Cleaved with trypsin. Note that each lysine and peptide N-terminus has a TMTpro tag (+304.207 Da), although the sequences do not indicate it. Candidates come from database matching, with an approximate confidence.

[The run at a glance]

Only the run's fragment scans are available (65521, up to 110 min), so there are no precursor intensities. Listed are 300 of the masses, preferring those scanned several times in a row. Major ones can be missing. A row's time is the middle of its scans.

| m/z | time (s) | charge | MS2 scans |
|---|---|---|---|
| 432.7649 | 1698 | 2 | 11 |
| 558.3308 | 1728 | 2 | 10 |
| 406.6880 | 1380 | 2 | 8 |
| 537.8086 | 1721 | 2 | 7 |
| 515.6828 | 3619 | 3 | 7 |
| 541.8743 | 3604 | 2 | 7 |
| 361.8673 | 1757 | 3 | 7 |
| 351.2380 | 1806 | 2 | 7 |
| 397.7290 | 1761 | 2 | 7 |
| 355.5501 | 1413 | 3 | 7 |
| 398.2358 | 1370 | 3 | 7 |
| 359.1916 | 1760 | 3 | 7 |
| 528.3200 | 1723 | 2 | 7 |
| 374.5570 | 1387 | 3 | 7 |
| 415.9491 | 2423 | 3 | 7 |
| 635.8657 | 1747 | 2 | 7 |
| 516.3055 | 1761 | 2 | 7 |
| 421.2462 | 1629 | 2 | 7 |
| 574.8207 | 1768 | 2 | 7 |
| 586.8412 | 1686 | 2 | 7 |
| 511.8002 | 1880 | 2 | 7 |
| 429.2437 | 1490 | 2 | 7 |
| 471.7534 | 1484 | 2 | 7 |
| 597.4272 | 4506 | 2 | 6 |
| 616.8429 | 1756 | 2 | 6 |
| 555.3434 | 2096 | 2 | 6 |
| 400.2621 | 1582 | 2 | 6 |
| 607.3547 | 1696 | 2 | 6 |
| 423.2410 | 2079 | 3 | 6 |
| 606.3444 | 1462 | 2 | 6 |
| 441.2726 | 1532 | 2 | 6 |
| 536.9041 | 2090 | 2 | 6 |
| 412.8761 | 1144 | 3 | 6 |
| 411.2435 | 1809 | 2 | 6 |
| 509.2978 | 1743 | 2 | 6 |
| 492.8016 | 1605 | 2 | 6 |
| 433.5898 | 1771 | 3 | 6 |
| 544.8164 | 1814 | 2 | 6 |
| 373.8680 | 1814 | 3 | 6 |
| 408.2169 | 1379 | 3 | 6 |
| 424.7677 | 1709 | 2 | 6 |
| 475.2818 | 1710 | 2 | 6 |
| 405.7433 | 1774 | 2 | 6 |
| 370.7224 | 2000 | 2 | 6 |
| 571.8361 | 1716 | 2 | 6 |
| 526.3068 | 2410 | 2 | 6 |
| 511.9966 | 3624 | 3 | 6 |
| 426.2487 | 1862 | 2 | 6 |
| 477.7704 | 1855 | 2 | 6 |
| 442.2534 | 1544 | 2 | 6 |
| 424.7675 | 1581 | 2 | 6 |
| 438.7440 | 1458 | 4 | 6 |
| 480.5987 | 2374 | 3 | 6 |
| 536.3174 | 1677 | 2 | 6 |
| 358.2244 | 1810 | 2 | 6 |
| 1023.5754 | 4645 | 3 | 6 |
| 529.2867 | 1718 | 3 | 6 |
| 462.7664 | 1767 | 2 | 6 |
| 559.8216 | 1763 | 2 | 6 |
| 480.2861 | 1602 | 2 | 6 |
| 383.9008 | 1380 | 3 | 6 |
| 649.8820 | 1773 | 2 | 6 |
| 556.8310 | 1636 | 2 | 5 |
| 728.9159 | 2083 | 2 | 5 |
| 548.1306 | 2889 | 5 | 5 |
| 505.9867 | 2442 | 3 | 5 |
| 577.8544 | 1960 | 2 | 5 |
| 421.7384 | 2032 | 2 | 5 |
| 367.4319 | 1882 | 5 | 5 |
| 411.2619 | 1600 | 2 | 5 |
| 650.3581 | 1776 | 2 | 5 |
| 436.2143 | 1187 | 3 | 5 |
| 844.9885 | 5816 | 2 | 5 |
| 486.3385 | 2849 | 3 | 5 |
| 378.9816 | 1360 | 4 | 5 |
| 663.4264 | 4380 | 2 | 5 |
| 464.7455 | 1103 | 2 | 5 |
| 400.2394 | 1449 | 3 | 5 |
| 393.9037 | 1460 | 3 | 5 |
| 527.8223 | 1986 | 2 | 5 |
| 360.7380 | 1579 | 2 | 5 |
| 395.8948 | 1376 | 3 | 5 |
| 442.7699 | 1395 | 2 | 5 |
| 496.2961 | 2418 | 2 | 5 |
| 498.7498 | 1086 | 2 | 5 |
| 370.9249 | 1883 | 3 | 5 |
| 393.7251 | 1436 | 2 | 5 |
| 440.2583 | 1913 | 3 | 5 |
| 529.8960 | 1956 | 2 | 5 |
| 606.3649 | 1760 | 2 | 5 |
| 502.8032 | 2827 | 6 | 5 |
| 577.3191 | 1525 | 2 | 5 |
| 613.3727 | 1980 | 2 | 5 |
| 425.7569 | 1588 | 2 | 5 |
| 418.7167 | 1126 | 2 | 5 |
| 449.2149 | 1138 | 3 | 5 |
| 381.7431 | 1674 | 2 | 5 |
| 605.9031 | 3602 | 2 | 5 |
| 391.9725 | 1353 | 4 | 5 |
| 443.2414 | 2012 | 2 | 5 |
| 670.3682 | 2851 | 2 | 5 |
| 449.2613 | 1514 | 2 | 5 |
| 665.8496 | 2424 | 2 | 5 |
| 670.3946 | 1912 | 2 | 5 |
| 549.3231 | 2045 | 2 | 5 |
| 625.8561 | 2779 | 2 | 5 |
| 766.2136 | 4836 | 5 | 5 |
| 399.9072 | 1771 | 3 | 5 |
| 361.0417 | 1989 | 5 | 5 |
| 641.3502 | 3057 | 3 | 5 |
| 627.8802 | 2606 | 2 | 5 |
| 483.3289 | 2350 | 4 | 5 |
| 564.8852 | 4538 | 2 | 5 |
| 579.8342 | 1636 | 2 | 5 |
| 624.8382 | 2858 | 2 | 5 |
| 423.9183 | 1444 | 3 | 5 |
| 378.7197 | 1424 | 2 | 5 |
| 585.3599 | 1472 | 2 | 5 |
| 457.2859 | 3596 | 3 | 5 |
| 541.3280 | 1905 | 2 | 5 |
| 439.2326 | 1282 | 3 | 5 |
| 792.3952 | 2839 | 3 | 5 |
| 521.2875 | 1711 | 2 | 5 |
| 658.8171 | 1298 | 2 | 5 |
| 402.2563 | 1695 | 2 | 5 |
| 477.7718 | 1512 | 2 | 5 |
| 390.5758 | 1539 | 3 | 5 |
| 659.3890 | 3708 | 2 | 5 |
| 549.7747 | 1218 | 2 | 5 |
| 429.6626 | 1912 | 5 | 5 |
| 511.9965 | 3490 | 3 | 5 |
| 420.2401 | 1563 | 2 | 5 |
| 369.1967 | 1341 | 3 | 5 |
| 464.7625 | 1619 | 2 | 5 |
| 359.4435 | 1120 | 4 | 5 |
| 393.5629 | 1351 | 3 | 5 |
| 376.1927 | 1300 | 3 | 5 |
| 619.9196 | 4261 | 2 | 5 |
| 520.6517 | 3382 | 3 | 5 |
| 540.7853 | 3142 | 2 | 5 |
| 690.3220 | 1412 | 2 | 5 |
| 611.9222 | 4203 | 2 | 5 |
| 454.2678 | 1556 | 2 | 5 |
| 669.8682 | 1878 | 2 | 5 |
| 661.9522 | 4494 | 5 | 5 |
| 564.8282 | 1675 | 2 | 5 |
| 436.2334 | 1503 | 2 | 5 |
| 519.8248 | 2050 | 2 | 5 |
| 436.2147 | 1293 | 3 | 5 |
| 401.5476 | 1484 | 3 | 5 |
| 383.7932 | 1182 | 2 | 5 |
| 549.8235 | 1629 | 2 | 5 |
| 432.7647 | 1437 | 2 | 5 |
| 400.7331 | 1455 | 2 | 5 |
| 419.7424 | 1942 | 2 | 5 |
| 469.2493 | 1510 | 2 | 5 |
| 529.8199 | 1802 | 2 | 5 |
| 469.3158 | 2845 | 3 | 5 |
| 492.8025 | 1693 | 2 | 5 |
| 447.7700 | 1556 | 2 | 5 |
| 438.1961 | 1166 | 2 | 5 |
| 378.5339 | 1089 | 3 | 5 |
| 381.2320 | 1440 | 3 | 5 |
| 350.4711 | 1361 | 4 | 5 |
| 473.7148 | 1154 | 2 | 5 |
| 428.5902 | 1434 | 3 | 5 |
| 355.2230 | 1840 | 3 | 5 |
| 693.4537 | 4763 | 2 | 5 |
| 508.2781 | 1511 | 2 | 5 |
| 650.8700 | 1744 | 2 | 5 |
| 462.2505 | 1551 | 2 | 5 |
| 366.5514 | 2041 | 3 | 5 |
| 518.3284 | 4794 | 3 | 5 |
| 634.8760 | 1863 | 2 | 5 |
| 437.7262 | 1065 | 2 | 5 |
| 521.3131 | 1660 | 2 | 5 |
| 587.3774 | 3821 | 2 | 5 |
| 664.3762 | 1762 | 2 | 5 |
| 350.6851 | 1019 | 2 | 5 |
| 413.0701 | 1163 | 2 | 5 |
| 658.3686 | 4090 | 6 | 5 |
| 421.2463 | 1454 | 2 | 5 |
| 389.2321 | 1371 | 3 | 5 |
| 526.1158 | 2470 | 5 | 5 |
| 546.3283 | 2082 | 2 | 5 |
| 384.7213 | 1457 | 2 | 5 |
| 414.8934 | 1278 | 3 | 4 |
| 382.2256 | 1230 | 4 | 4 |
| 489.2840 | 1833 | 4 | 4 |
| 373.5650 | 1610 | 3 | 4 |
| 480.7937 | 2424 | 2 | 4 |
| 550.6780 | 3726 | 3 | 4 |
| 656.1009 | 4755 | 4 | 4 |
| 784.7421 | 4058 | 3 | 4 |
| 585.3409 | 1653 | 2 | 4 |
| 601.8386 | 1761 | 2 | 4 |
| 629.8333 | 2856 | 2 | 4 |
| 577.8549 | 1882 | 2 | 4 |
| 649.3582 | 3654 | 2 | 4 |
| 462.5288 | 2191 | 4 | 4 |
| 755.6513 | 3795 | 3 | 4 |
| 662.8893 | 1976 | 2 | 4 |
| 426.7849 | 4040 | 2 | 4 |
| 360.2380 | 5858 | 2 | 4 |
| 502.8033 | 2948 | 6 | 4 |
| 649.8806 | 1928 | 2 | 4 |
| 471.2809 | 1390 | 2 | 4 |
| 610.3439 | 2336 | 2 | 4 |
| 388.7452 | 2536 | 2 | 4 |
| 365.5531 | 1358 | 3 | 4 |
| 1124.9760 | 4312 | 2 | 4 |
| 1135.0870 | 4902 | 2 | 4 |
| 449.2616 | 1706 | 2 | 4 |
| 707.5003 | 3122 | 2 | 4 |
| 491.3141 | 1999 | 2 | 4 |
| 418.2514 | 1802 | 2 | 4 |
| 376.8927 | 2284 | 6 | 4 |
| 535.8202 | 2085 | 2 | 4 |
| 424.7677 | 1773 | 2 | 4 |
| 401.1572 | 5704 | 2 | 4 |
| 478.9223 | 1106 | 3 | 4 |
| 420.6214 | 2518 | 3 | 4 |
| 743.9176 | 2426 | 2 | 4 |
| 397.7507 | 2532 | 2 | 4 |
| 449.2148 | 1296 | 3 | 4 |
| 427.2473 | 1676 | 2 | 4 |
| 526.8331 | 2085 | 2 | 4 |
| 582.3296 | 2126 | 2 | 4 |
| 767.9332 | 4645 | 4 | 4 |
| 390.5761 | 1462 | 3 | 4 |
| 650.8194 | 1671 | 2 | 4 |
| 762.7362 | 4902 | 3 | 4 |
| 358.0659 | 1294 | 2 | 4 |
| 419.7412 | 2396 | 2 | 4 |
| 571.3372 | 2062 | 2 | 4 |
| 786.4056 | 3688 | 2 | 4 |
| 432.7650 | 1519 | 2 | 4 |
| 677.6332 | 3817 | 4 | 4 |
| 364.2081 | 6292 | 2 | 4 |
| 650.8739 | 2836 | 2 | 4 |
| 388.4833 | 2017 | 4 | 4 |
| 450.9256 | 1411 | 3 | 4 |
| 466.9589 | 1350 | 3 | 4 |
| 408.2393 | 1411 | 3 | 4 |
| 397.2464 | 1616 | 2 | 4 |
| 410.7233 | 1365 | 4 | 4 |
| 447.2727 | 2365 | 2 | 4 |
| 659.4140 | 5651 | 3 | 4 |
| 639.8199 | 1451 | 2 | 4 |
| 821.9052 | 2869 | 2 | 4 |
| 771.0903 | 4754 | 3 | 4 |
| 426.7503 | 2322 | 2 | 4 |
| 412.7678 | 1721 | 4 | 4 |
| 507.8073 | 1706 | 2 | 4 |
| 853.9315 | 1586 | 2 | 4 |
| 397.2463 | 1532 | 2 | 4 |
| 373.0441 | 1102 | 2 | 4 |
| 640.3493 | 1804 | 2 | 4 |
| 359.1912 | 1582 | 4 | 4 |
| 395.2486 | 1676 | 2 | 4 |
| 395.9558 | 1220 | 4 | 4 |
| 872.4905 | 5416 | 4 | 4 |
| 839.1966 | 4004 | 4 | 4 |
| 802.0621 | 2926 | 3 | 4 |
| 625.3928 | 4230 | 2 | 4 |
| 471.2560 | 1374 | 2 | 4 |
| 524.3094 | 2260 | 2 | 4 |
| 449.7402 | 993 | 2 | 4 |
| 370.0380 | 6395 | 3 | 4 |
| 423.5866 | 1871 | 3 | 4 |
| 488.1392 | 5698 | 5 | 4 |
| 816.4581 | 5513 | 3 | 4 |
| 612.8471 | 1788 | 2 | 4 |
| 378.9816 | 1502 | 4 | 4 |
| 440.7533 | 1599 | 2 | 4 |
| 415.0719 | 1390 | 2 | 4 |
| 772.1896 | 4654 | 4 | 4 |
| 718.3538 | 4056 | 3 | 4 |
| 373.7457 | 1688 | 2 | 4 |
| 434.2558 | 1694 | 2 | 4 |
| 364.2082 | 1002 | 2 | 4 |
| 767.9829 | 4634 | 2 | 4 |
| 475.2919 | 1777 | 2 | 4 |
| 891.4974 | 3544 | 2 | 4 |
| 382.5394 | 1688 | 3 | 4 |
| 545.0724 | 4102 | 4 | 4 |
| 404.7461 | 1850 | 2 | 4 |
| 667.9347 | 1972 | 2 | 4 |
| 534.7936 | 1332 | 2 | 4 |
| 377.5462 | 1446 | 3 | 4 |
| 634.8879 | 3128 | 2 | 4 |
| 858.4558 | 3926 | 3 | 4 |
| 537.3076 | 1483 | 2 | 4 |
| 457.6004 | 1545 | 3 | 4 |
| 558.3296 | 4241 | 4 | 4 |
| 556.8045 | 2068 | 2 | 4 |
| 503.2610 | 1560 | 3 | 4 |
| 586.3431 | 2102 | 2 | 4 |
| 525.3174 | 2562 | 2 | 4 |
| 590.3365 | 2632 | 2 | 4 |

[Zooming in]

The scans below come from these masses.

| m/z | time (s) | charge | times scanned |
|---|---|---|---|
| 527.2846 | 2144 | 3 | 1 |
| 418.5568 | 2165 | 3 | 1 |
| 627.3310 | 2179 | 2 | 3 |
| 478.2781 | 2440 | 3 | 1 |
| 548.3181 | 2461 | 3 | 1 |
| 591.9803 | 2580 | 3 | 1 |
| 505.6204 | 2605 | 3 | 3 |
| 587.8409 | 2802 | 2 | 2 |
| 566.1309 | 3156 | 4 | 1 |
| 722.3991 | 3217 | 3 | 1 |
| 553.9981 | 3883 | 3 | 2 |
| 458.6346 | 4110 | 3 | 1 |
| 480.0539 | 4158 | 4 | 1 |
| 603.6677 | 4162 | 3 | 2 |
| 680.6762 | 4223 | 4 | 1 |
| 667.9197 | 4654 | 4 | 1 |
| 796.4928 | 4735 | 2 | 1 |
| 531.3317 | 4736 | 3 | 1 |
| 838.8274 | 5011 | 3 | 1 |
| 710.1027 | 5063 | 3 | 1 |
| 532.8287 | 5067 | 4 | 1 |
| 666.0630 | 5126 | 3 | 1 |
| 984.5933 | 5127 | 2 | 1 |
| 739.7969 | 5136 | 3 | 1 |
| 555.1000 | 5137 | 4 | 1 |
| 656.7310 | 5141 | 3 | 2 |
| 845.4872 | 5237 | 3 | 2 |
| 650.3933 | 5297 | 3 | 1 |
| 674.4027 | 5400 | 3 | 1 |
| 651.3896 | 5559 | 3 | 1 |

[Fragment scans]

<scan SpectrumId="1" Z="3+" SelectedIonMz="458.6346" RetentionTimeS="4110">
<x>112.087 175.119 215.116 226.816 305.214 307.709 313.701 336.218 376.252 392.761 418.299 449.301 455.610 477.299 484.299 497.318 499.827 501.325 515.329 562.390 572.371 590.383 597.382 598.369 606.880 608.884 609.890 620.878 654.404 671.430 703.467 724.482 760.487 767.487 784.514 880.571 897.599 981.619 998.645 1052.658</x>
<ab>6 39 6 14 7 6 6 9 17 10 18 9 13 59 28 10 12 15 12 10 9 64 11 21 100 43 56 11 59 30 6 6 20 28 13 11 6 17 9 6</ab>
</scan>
Explained peaks: 175.119 y1, 501.325 y4, 307.709 y5++, 671.430 y6, 336.218 y6++, 784.514 y7, 392.761 y7++, 897.599 y8, 449.301 y8++, 998.645 y9, 499.827 y9++, 376.252 b1, 477.299 b2, 590.383 b3, 703.467 b4, 760.487 b5, 484.299 y4-NH3, 597.382 y5-NH3, 654.404 y6-NH3, 767.487 y7-NH3, 880.571 y8-NH3, 981.619 y9-NH3, 572.371 b3-H2O, 562.390 a3, 112.087 Imm-R-NH3, 305.214 intact tag
Proposed peptides:
* ATLLGLGLRR: 0.99

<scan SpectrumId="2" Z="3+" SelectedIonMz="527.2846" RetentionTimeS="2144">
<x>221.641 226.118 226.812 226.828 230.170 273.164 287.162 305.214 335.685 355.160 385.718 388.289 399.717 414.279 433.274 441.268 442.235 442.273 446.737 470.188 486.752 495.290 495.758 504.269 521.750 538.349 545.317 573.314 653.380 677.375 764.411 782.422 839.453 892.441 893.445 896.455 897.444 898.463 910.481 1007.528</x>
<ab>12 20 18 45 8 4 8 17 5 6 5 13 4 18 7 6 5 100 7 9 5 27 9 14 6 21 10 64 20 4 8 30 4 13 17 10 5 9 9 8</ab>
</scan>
Explained peaks: 538.349 y2, 653.380 y3, 782.422 y4, 910.481 y5, 1007.528 y6, 504.269 y6++, 442.273 b1, 221.641 b1++, 573.314 b2, 287.162 b2++, 335.685 b3++, 399.717 b4++, 521.750 b6++, 764.411 y4-H2O, 893.445 y5-NH3, 446.737 y5-H2O++, 495.758 y6-NH3++, 414.279 a1, 545.317 a2, 226.118 internal PQ, 355.160 internal PQE, 470.188 internal PQED, 677.375 internal EDK, 305.214 intact tag
Proposed peptides:
* HMPQEDKS: 0.99

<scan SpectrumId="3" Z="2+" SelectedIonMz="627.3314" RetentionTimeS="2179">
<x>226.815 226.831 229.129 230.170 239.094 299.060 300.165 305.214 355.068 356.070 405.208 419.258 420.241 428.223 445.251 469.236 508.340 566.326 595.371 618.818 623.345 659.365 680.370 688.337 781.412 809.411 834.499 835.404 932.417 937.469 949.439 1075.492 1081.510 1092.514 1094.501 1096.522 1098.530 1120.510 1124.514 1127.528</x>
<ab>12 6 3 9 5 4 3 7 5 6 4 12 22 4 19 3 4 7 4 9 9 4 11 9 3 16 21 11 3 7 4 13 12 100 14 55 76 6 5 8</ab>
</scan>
Explained peaks: 445.251 y4, 688.337 y7, 835.404 y8, 419.258 b1, 566.326 b2, 623.345 b3, 680.370 b4, 809.411 b5, 937.469 b6, 229.129 y2-NH3, 300.165 y3-NH3, 428.223 y4-NH3, 781.412 a5, 618.818 prec-NH3++, 305.214 intact tag
Proposed peptides:
* NFGGEQAAR: 0.99

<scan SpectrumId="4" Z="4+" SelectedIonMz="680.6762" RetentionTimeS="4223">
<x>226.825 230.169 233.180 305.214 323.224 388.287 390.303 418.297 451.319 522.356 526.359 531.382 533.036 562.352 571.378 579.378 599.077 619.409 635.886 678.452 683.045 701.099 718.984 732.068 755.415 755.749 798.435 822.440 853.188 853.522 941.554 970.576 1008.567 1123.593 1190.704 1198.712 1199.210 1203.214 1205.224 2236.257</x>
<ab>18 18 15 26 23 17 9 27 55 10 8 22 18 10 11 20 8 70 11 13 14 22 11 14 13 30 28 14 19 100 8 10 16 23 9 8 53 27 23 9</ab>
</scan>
Explained peaks: 451.319 y1, 522.356 y2, 619.409 y3, 526.359 y4++, 533.036 y6+++, 571.378 y7+++, 418.297 b1, 531.382 b2, 678.452 b3, 1008.567 b6, 1123.593 b7, 701.099 b10+++, 390.303 a1, 305.214 intact tag
Proposed peptides:
* LLFSQDDIKKPAK: 0.99

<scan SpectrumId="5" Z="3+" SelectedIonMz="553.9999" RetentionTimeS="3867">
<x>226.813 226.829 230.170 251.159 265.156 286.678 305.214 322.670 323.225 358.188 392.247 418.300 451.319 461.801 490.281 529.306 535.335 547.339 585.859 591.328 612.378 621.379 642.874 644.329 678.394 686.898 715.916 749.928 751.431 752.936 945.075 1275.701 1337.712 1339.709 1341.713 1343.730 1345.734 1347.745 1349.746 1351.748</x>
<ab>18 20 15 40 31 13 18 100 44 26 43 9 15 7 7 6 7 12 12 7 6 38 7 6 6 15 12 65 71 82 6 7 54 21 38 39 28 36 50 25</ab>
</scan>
Explained peaks: 490.281 y4, 591.328 y5, 642.874 y8++, 461.801 b3++, 535.335 b4++, 585.859 b5++, 621.379 b6++, 686.898 b7++, 612.378 b6-H2O++, 305.214 intact tag
Proposed peptides:
* AKNFTAMLR: 0.90

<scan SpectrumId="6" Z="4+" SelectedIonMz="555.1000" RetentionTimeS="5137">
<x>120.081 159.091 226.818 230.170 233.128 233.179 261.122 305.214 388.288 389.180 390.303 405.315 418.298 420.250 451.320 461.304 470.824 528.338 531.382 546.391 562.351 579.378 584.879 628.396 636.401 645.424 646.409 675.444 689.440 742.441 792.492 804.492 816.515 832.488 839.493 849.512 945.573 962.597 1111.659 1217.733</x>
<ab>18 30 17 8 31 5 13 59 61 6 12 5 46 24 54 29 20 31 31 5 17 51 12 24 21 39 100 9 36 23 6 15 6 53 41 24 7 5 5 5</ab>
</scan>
Explained peaks: 451.320 y1, 470.824 y3++, 528.338 y4++, 584.879 y5++, 628.396 y6++, 418.298 b1, 531.382 b2, 645.424 b3, 792.492 b4, 849.512 b5, 962.597 b6, 832.488 b5-NH3, 945.573 b6-NH3, 390.303 a1, 120.081 Imm-F, 305.214 intact tag
Proposed peptides:
* LLNFGLSLDGKK: 0.99

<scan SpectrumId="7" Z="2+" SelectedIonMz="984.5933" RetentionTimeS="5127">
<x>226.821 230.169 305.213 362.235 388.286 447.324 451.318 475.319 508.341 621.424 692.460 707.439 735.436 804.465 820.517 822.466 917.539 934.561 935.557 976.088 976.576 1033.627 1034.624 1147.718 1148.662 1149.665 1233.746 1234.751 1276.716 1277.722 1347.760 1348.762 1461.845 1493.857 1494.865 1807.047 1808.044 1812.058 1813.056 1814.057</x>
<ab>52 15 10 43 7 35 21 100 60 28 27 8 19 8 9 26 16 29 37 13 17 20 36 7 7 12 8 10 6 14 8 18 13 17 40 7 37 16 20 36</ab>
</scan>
Explained peaks: 451.318 y1, 508.341 y2, 621.424 y3, 692.460 y4, 820.517 y5, 934.561 y6, 1033.627 y7, 1233.746 y9, 1493.857 y11, 362.235 b1, 475.319 b2, 735.436 b4, 822.466 b5, 935.557 b6, 1034.624 b7, 1148.662 b8, 1276.716 b9, 1347.760 b10, 917.539 b6-H2O, 447.324 a2, 707.439 a4, 305.213 intact tag, 1234.751 y9 M+1
Proposed peptides:
* GLPYSIVNQALGK: 0.99

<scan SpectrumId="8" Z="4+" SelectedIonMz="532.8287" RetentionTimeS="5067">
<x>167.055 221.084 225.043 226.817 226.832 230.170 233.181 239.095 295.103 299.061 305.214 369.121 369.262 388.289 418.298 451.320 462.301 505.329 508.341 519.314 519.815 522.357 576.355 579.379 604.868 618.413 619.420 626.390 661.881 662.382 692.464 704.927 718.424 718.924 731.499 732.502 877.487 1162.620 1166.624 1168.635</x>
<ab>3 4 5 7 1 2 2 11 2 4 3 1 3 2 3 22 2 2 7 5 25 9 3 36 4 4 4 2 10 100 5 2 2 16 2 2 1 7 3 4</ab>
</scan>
Explained peaks: 451.320 y1, 522.357 y2, 579.379 y3, 692.464 y4, 369.262 b1++, 462.301 b2++, 519.815 b3++, 576.355 b4++, 604.868 b5++, 662.382 b6++, 718.924 b7++, 505.329 y2-NH3, 305.214 intact tag
Proposed peptides:
* KWDLGDILGAK: 0.99

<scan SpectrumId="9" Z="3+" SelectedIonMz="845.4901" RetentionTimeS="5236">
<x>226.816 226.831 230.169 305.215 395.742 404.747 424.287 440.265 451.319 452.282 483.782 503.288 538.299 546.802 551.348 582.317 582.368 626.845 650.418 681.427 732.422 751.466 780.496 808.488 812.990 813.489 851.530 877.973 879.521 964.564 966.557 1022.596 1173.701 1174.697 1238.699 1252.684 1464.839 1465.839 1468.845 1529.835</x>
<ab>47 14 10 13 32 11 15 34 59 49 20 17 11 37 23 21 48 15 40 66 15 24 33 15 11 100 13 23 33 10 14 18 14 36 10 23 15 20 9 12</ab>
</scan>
Explained peaks: 451.319 y1, 681.427 y3, 780.496 y4, 851.530 y5, 1022.596 y7, 452.282 b1, 551.348 b2, 650.418 b3, 751.466 b4, 808.488 b5, 879.521 b6, 966.557 b7, 1252.684 b11, 503.288 y7-NH3++, 424.287 a1, 305.215 intact tag
Proposed peptides:
* FVVTGASGSAALFGNAVVMK: 0.90

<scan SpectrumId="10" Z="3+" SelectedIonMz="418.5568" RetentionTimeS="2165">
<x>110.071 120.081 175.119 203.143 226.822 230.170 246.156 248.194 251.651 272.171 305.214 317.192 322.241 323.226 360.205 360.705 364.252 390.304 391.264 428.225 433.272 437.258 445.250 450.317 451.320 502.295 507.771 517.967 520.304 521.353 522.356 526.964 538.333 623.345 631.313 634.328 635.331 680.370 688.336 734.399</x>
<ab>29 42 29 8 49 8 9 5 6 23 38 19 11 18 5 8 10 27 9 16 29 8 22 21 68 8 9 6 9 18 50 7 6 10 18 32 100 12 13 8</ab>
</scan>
Same neutral mass as scan 3, in a different charge state and at about the same time. Shared peaks include that scan's b3, b4, y4 and y7.
Explained peaks: 175.119 y1, 246.156 y2, 317.192 y3, 445.250 y4, 631.313 y6, 688.336 y7, 623.345 b3, 680.370 b4, 428.225 y4-NH3, 391.264 a1, 538.333 a2, 120.081 Imm-F, 305.214 intact tag
Proposed peptides:
* NFGGEQAAR: 0.99

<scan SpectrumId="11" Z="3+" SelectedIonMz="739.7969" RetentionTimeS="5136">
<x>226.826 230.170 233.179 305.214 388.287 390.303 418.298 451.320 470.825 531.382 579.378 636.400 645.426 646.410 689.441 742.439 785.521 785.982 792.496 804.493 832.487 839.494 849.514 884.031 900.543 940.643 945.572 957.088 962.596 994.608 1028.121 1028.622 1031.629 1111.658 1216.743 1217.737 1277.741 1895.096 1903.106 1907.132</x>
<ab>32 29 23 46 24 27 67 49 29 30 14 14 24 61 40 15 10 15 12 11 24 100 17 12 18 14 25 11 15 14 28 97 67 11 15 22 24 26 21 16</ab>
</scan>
Same neutral mass as scan 6, in a different charge state and at about the same time. The peaks in common include that scan's b1, b2, b3, b4, b5, b6, y1 and y3++.
Explained peaks: 451.320 y1, 940.643 y3, 470.825 y3++, 900.543 y11++, 418.298 b1, 531.382 b2, 645.426 b3, 792.496 b4, 849.514 b5, 962.596 b6, 1277.741 b9, 884.031 b11++, 832.487 b5-NH3, 945.572 b6-NH3, 1031.629 b7-H2O, 390.303 a1, 305.214 intact tag
Proposed peptides:
* LLNFGLSLDGKK: 0.99

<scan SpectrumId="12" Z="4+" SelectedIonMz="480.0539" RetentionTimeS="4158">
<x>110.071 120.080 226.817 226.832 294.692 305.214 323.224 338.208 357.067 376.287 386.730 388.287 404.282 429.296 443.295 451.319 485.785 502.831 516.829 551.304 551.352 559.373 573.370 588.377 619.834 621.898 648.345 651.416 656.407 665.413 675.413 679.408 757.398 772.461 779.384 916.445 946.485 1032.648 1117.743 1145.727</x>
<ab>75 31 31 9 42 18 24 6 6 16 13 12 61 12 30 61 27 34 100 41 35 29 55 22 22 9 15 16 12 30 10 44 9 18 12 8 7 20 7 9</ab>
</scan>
Explained peaks: 451.319 y1, 588.377 y2, 294.692 y2++, 675.413 y3, 338.208 y3++, 772.461 y4, 443.295 b5++, 1032.648 b6, 516.829 b6++, 1145.727 b7, 573.370 b7++, 621.898 b8++, 665.413 b9++, 656.407 b9-H2O++, 1117.743 a7, 110.071 Imm-H, 120.080 Imm-F, 305.214 intact tag
Proposed peptides:
* RLPTLFIPSHK: 0.99

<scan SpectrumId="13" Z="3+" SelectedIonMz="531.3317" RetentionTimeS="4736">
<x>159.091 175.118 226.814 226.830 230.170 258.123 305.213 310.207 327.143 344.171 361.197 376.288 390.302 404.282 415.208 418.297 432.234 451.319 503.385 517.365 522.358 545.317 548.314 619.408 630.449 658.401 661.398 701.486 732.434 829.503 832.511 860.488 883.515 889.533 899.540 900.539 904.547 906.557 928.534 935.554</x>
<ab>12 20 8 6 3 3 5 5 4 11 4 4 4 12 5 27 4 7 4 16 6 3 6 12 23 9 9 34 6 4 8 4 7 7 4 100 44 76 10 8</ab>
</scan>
Explained peaks: 451.319 y1, 522.358 y2, 619.408 y3, 310.207 y3++, 548.314 b2, 661.398 b3, 732.434 b4, 860.488 b5, 159.091 Imm-W, 305.213 intact tag
Proposed peptides:
* GWLAQLPAK: 0.90

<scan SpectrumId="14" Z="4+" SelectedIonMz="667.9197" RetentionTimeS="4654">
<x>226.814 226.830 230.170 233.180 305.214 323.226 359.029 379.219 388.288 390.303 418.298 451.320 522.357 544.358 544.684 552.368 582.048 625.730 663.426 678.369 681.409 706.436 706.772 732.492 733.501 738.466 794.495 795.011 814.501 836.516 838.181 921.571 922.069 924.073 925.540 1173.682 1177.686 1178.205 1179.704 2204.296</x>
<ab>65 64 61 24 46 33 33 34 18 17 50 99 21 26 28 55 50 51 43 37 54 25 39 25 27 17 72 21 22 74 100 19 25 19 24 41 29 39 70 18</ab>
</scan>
Explained peaks: 451.320 y1, 552.368 y2, 681.409 y3, 794.495 y4, 925.540 y5, 418.298 b1, 544.358 b6+++, 582.048 b7+++, 625.730 b8+++, 663.426 b9+++, 706.436 b10+++, 390.303 a1, 305.214 intact tag, 706.772 b10+++ M+1
Proposed peptides:
* ISKKFNLMLETK: 0.95

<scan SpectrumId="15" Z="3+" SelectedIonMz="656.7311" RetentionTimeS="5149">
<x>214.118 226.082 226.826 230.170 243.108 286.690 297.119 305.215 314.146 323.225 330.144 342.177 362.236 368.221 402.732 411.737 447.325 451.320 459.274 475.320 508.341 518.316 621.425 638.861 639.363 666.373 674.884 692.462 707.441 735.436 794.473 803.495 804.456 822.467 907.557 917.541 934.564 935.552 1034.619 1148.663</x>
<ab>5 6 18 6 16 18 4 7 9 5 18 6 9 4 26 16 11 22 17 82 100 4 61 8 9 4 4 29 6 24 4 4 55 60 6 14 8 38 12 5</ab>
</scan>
The same neutral mass as scan 7, in a different charge state and at about the same time. Recurring here: that scan's b6, b7, b8, y1, y2, y3, y4 and y6.
Explained peaks: 451.320 y1, 508.341 y2, 621.425 y3, 692.462 y4, 934.564 y6, 362.236 b1, 475.320 b2, 735.436 b4, 822.467 b5, 935.552 b6, 1034.619 b7, 1148.663 b8, 803.495 y5-NH3, 459.274 y6-NH3++, 804.456 b5-H2O, 917.541 b6-H2O, 447.325 a2, 707.441 a4, 794.473 a5, 907.557 a6, 214.118 internal VN, 243.108 internal NQ, 314.146 internal NQA, 342.177 internal VNQ, 305.215 intact tag
Proposed peptides:
* GLPYSIVNQALGK: 0.99

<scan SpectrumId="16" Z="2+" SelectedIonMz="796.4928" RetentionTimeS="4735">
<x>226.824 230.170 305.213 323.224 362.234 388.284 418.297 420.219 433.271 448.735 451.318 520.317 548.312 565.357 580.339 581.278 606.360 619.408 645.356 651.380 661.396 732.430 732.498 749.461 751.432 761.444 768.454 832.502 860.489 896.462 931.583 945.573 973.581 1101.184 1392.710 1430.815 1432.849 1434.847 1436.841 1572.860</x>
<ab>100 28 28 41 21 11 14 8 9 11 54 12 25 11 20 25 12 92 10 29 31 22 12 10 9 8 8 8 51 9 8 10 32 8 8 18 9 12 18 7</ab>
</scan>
The same neutral mass as scan 13, at another charge and at about the same time. Shared peaks include scan 13's b2, b3, b4, b5, y1 and y3.
Explained peaks: 451.318 y1, 619.408 y3, 732.498 y4, 931.583 y6, 362.234 b1, 548.312 b2, 661.396 b3, 732.430 b4, 860.489 b5, 973.581 b6, 520.317 a2, 305.213 intact tag
Proposed peptides:
* GWLAQLPAK: 0.99

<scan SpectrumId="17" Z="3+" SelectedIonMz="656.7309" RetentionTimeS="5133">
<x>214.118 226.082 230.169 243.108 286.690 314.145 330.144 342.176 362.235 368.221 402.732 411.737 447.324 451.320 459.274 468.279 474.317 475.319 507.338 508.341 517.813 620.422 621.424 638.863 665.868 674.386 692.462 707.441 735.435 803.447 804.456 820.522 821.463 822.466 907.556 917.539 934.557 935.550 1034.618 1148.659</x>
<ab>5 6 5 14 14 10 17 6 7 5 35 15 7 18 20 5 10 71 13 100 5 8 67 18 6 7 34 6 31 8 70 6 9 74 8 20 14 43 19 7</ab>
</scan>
The same precursor as scan 15 and at about the same time. Shared peaks include that scan's b6, b7, b8, y1, y2, y3, y4 and y6.
Explained peaks: 451.320 y1, 508.341 y2, 621.424 y3, 692.462 y4, 820.522 y5, 934.557 y6, 362.235 b1, 475.319 b2, 735.435 b4, 822.466 b5, 935.550 b6, 1034.618 b7, 1148.659 b8, 459.274 y6-NH3++, 804.456 b5-H2O, 917.539 b6-H2O, 447.324 a2, 707.441 a4, 907.556 a6, 214.118 internal VN, 243.108 internal NQ, 314.145 internal NQA, 342.176 internal VNQ
Proposed peptides:
* GLPYSIVNQALGK: 0.99

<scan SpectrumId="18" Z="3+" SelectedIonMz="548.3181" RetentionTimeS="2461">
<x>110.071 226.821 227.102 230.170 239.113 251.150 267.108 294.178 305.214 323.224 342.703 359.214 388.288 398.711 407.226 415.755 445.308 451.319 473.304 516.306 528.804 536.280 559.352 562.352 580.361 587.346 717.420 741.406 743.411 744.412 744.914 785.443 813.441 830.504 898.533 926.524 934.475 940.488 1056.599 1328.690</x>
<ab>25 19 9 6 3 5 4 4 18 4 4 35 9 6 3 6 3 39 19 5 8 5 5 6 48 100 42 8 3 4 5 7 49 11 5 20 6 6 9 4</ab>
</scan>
Explained peaks: 451.319 y1, 580.361 y2, 717.420 y3, 359.214 y3++, 830.504 y4, 415.755 y4++, 1056.599 y6, 528.804 y6++, 473.304 b2, 587.346 b3, 813.441 b5, 926.524 b6, 562.352 y2-H2O, 445.308 a2, 559.352 a3, 785.443 a5, 898.533 a6, 227.102 internal PE, 239.113 internal HE-CO, 251.150 internal IH, 267.108 internal HE, 110.071 Imm-H, 305.214 intact tag
Proposed peptides:
* PANPEIHEK: 0.99

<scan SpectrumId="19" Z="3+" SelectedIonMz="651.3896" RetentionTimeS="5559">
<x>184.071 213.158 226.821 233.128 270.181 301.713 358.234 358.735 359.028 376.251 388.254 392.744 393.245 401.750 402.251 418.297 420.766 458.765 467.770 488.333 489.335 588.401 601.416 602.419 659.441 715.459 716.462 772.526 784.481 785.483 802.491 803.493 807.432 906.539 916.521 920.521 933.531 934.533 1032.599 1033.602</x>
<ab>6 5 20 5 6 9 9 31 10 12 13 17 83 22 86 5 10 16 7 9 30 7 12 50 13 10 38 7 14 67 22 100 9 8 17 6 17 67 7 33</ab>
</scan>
Explained peaks: 402.251 y3, 807.432 y6, 920.521 y7, 418.297 b1, 588.401 b3, 659.441 b4, 772.526 b5
Proposed peptides:
* IIGALPYLYEINLR: 0.90

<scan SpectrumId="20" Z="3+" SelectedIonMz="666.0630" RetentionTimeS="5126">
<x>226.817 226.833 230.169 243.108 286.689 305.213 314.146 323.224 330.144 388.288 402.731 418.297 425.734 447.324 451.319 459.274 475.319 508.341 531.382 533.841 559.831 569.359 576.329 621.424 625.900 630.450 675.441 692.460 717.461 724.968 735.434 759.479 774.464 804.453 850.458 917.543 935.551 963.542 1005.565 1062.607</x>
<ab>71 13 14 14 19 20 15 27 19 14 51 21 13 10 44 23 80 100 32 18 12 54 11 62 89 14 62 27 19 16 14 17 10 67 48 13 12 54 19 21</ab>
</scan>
Against scan 7, the neutral mass is about 28.00 Da heavier. Shared peaks include scan 7's b2, b4, y1, y2, y3 and y4. Shifted by that mass: that scan's b5 to 850.458, b6 to 963.542, b7 to 1062.607.
Explained peaks: 451.319 y1, 508.341 y2, 621.424 y3, 692.460 y4, 475.319 b2, 735.434 b4, 850.458 b5, 963.542 b6, 1062.607 b7, 675.441 y4-NH3, 917.543 y6-NH3, 459.274 y6-NH3++, 447.324 a2, 935.551 a6, 243.108 internal NQ, 314.146 internal NQA, 305.213 intact tag
Proposed peptides:
* GLPYS[Formyl]IVNQALGK: 0.90

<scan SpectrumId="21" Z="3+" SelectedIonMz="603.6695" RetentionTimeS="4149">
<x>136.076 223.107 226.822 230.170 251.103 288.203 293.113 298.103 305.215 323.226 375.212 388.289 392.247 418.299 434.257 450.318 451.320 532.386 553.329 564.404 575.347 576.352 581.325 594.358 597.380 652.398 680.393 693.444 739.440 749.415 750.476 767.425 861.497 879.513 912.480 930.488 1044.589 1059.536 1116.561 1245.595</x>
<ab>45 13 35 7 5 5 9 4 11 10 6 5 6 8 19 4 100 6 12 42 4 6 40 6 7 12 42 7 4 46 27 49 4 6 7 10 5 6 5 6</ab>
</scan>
Explained peaks: 451.320 y1, 564.404 y2, 693.444 y3, 879.513 y5, 434.257 b1, 581.325 b2, 680.393 b3, 767.425 b4, 930.488 b5, 1059.536 b6, 1116.561 b7, 1245.595 b8, 861.497 y5-H2O, 749.415 b4-H2O, 912.480 b5-H2O, 553.329 a2, 652.398 a3, 223.107 internal SY-CO, 251.103 internal SY, 293.113 internal YE, 136.076 Imm-Y, 305.215 intact tag
Proposed peptides:
* EFVSYEGELK: 0.99

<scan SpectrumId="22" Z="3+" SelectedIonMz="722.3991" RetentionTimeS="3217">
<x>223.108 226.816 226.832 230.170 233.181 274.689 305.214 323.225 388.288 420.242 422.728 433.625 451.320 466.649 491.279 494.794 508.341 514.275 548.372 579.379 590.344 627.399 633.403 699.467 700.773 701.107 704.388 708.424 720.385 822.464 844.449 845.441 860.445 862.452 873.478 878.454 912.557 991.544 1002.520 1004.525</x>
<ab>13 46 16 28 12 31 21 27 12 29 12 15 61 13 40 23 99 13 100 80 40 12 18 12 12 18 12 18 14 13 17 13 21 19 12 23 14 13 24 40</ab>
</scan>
Explained peaks: none made
Proposed peptides: no reliable match

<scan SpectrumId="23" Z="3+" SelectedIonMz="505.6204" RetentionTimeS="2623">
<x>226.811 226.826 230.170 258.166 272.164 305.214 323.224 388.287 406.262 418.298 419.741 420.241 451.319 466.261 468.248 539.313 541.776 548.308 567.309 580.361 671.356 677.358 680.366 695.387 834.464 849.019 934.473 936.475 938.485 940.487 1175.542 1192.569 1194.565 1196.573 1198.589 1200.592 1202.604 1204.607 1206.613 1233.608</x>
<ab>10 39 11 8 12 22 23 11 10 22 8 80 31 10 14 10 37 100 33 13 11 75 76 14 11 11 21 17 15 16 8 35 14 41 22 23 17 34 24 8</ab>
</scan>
Explained peaks: 451.319 y1, 580.361 y2, 695.387 y3, 548.308 y6++, 420.241 b1, 567.309 b2, 468.248 b5++, 834.464 y4-NH3, 466.261 y5-NH3++, 539.313 a2, 305.214 intact tag
Proposed peptides:
* DFPRDEK: 0.90

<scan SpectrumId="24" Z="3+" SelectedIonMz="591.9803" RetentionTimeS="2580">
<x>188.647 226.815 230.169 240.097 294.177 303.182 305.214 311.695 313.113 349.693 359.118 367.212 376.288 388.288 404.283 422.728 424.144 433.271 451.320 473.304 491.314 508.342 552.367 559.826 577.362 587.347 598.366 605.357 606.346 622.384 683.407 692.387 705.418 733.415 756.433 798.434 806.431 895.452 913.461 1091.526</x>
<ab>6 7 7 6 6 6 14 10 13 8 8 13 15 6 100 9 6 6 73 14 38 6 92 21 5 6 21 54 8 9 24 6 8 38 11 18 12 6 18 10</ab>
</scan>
Explained peaks: 451.320 y1, 552.367 y2, 683.407 y3, 798.434 y4, 913.461 y5, 404.283 b1, 491.314 b2, 605.357 b3, 733.415 b4, 1091.526 b7, 895.452 y5-H2O, 473.304 b2-H2O, 587.347 b3-H2O, 376.288 a1, 577.362 a3, 705.418 a4, 359.118 internal QDD, 305.214 intact tag
Proposed peptides:
* VSNQQDDMTK: 0.99

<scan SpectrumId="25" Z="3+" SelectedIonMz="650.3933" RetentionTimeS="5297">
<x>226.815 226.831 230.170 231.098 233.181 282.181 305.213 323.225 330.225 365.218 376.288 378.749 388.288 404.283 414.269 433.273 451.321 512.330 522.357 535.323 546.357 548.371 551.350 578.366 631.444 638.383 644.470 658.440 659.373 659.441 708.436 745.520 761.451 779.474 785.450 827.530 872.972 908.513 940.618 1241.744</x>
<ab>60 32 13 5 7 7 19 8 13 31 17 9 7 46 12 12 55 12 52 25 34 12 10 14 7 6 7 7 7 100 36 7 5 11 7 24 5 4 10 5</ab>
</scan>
Explained peaks: 451.321 y1, 522.357 y2, 708.436 y3, 779.474 y4, 908.513 y5, 433.273 b1, 546.357 b2, 659.441 b3, 827.530 b5, 940.618 b6, 1241.744 b9, 631.444 a3, 231.098 internal TE, 282.181 internal LPA, 305.213 intact tag
Proposed peptides:
* QLLPALTEAWAK: 0.99

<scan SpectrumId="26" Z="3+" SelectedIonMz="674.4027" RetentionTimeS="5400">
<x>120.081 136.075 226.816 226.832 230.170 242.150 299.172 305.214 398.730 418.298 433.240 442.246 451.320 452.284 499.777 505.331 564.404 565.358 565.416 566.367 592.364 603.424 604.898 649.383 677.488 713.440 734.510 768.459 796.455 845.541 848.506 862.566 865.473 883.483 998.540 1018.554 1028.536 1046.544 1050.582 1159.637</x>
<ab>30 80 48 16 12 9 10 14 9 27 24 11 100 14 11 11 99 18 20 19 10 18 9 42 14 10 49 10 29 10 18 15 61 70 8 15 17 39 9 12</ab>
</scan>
Explained peaks: 451.320 y1, 564.404 y2, 677.488 y3, 734.510 y4, 862.566 y5, 418.298 b1, 505.331 b2, 592.364 b3, 649.383 b4, 796.455 b5, 883.483 b6, 1046.544 b7, 1159.637 b8, 845.541 y5-NH3, 865.473 b6-H2O, 1028.536 b7-H2O, 768.459 a5, 1018.554 a7, 242.150 internal LQ, 299.172 internal LQG, 120.081 Imm-F, 136.075 Imm-Y, 305.214 intact tag
Proposed peptides:
* LSSGFSYLQGILK: 0.99

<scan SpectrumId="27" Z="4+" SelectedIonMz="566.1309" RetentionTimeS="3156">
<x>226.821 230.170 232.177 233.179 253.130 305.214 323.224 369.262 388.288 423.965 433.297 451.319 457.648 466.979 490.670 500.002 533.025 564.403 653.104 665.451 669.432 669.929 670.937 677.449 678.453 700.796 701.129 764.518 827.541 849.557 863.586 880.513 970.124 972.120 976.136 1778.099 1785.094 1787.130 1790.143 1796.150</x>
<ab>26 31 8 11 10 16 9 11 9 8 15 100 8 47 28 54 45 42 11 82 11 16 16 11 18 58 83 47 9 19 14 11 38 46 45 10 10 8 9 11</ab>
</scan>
Explained peaks: 451.319 y1, 564.403 y2, 665.451 y3, 764.518 y4, 863.586 y5, 369.262 b1++, 433.297 b3+++, 466.979 b4+++, 500.002 b5+++, 533.025 b6+++, 849.557 b7++, 305.214 intact tag
Proposed peptides:
* KKQTVVTIK: 0.95

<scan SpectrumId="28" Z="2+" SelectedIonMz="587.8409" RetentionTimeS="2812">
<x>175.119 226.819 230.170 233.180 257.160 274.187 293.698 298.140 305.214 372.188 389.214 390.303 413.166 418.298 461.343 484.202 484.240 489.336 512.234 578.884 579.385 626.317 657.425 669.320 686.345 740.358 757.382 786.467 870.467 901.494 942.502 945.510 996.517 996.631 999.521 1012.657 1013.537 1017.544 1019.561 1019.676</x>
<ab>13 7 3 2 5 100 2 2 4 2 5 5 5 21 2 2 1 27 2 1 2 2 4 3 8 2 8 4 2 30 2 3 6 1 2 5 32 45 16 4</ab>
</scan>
Explained peaks: 175.119 y1, 274.187 y2, 389.214 y3, 686.345 y6, 757.382 y7, 418.298 b1, 489.336 b2, 657.425 b4, 786.467 b5, 901.494 b6, 257.160 y2-NH3, 372.188 y3-NH3, 669.320 y6-NH3, 740.358 y7-NH3, 390.303 a1, 461.343 a2, 298.140 internal PAE, 413.166 internal PAED, 512.234 internal PAEDV, 305.214 intact tag
Proposed peptides:
* LAPAEDVR: 0.99

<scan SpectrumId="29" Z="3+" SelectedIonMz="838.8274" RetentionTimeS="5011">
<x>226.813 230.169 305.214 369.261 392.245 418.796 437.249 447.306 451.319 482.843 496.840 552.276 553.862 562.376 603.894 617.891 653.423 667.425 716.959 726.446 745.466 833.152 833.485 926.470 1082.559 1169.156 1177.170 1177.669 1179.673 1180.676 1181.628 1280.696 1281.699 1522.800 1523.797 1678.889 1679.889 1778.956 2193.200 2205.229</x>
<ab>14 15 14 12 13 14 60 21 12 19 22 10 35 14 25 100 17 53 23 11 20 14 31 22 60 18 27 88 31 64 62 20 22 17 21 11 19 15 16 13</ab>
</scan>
Explained peaks: 437.249 y3, 552.276 y4, 926.470 y7, 1082.559 y9, 1181.628 y10, 1280.696 y11, 1522.800 y13, 1678.889 y15, 369.261 b1++, 418.796 b2++, 447.306 b3++, 496.840 b4++, 553.862 b5++, 617.891 b6++, 667.425 b7++, 716.959 b8++, 745.466 b9++, 833.152 prec-NH3+++, 305.214 intact tag, 833.485 prec-NH3+++ M+1, 1281.699 y11 M+1, 1523.797 y13 M+1, 1679.889 y15 M+1
Proposed peptides:
* KVGVNQVVGVNLFDVYR: 0.99

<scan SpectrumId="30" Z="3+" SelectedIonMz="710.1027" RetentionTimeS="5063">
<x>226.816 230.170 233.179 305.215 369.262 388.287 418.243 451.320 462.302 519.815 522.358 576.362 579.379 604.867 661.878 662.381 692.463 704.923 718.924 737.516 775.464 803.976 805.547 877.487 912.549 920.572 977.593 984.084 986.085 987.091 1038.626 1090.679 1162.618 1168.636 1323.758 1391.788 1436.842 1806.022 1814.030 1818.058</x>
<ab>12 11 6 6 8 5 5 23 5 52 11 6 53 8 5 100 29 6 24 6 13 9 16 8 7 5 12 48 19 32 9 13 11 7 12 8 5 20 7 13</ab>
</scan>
The same neutral mass as scan 8, in a different charge state and at about the same time. Recurring here: scan 8's b4++, b5++, b6++, b7++, y1, y2, y3 and y4.
Explained peaks: 451.320 y1, 522.358 y2, 579.379 y3, 692.463 y4, 805.547 y5, 920.572 y6, 977.593 y7, 1090.679 y8, 1391.788 y10, 737.516 b1, 369.262 b1++, 462.302 b2++, 1038.626 b3, 519.815 b3++, 576.362 b4++, 604.867 b5++, 1323.758 b6, 662.381 b6++, 1436.842 b7, 718.924 b7++, 775.464 b8++, 803.976 b9++, 305.215 intact tag
Proposed peptides:
* KWDLGDILGAK: 0.99

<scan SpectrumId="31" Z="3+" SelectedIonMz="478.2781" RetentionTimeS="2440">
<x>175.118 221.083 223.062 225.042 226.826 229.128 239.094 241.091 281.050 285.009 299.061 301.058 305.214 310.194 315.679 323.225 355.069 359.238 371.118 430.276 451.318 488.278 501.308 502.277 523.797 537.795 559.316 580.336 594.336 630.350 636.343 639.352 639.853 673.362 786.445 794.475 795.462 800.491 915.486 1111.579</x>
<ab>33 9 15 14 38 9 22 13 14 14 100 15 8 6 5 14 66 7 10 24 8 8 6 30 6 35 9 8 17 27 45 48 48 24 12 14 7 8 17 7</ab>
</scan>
Explained peaks: 175.118 y1, 359.238 y3, 430.276 y4, 559.316 y5, 673.362 y6, 786.445 y7, 915.486 y8, 502.277 b6++, 537.795 b7++, 594.336 b8++, 229.128 y2-NH3, 501.308 b2-NH3, 630.350 b3-NH3, 315.679 b3-NH3++, 305.214 intact tag
Proposed peptides:
* GREINEALAR: 0.99

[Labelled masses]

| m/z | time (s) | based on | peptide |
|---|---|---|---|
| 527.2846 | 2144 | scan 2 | HMPQEDKS |
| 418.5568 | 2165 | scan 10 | NFGGEQAAR |
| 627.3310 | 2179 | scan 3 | NFGGEQAAR |
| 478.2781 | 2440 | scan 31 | GREINEALAR |
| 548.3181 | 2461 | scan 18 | PANPEIHEK |
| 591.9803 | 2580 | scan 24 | VSNQQDDMTK |
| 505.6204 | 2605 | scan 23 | DFPRDEK |
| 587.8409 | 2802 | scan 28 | LAPAEDVR |
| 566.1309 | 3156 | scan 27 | KKQTVVTIK |
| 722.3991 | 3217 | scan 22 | unknown |
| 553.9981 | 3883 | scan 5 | AKNFTAMLR |
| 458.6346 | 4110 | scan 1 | ATLLGLGLRR |
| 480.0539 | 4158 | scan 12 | RLPTLFIPSHK |
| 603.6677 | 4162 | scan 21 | EFVSYEGELK |
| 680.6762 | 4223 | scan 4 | LLFSQDDIKKPAK |
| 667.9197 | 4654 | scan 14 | ISKKFNLMLETK |
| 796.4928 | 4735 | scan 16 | GWLAQLPAK |
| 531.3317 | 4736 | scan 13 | GWLAQLPAK |
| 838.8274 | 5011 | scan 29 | KVGVNQVVGVNLFDVYR |
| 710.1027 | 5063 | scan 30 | KWDLGDILGAK |
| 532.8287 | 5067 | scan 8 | KWDLGDILGAK |
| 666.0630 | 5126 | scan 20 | GLPYS[Formyl]IVNQALGK |
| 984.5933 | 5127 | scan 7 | GLPYSIVNQALGK |
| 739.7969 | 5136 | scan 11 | LLNFGLSLDGKK |
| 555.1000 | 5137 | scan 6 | LLNFGLSLDGKK |
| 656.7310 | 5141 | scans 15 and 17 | GLPYSIVNQALGK |
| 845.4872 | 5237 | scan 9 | FVVTGASGSAALFGNAVVMK |
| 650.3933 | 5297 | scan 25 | QLLPALTEAWAK |
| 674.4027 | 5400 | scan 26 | LSSGFSYLQGILK |
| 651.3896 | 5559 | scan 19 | IIGALPYLYEINLR |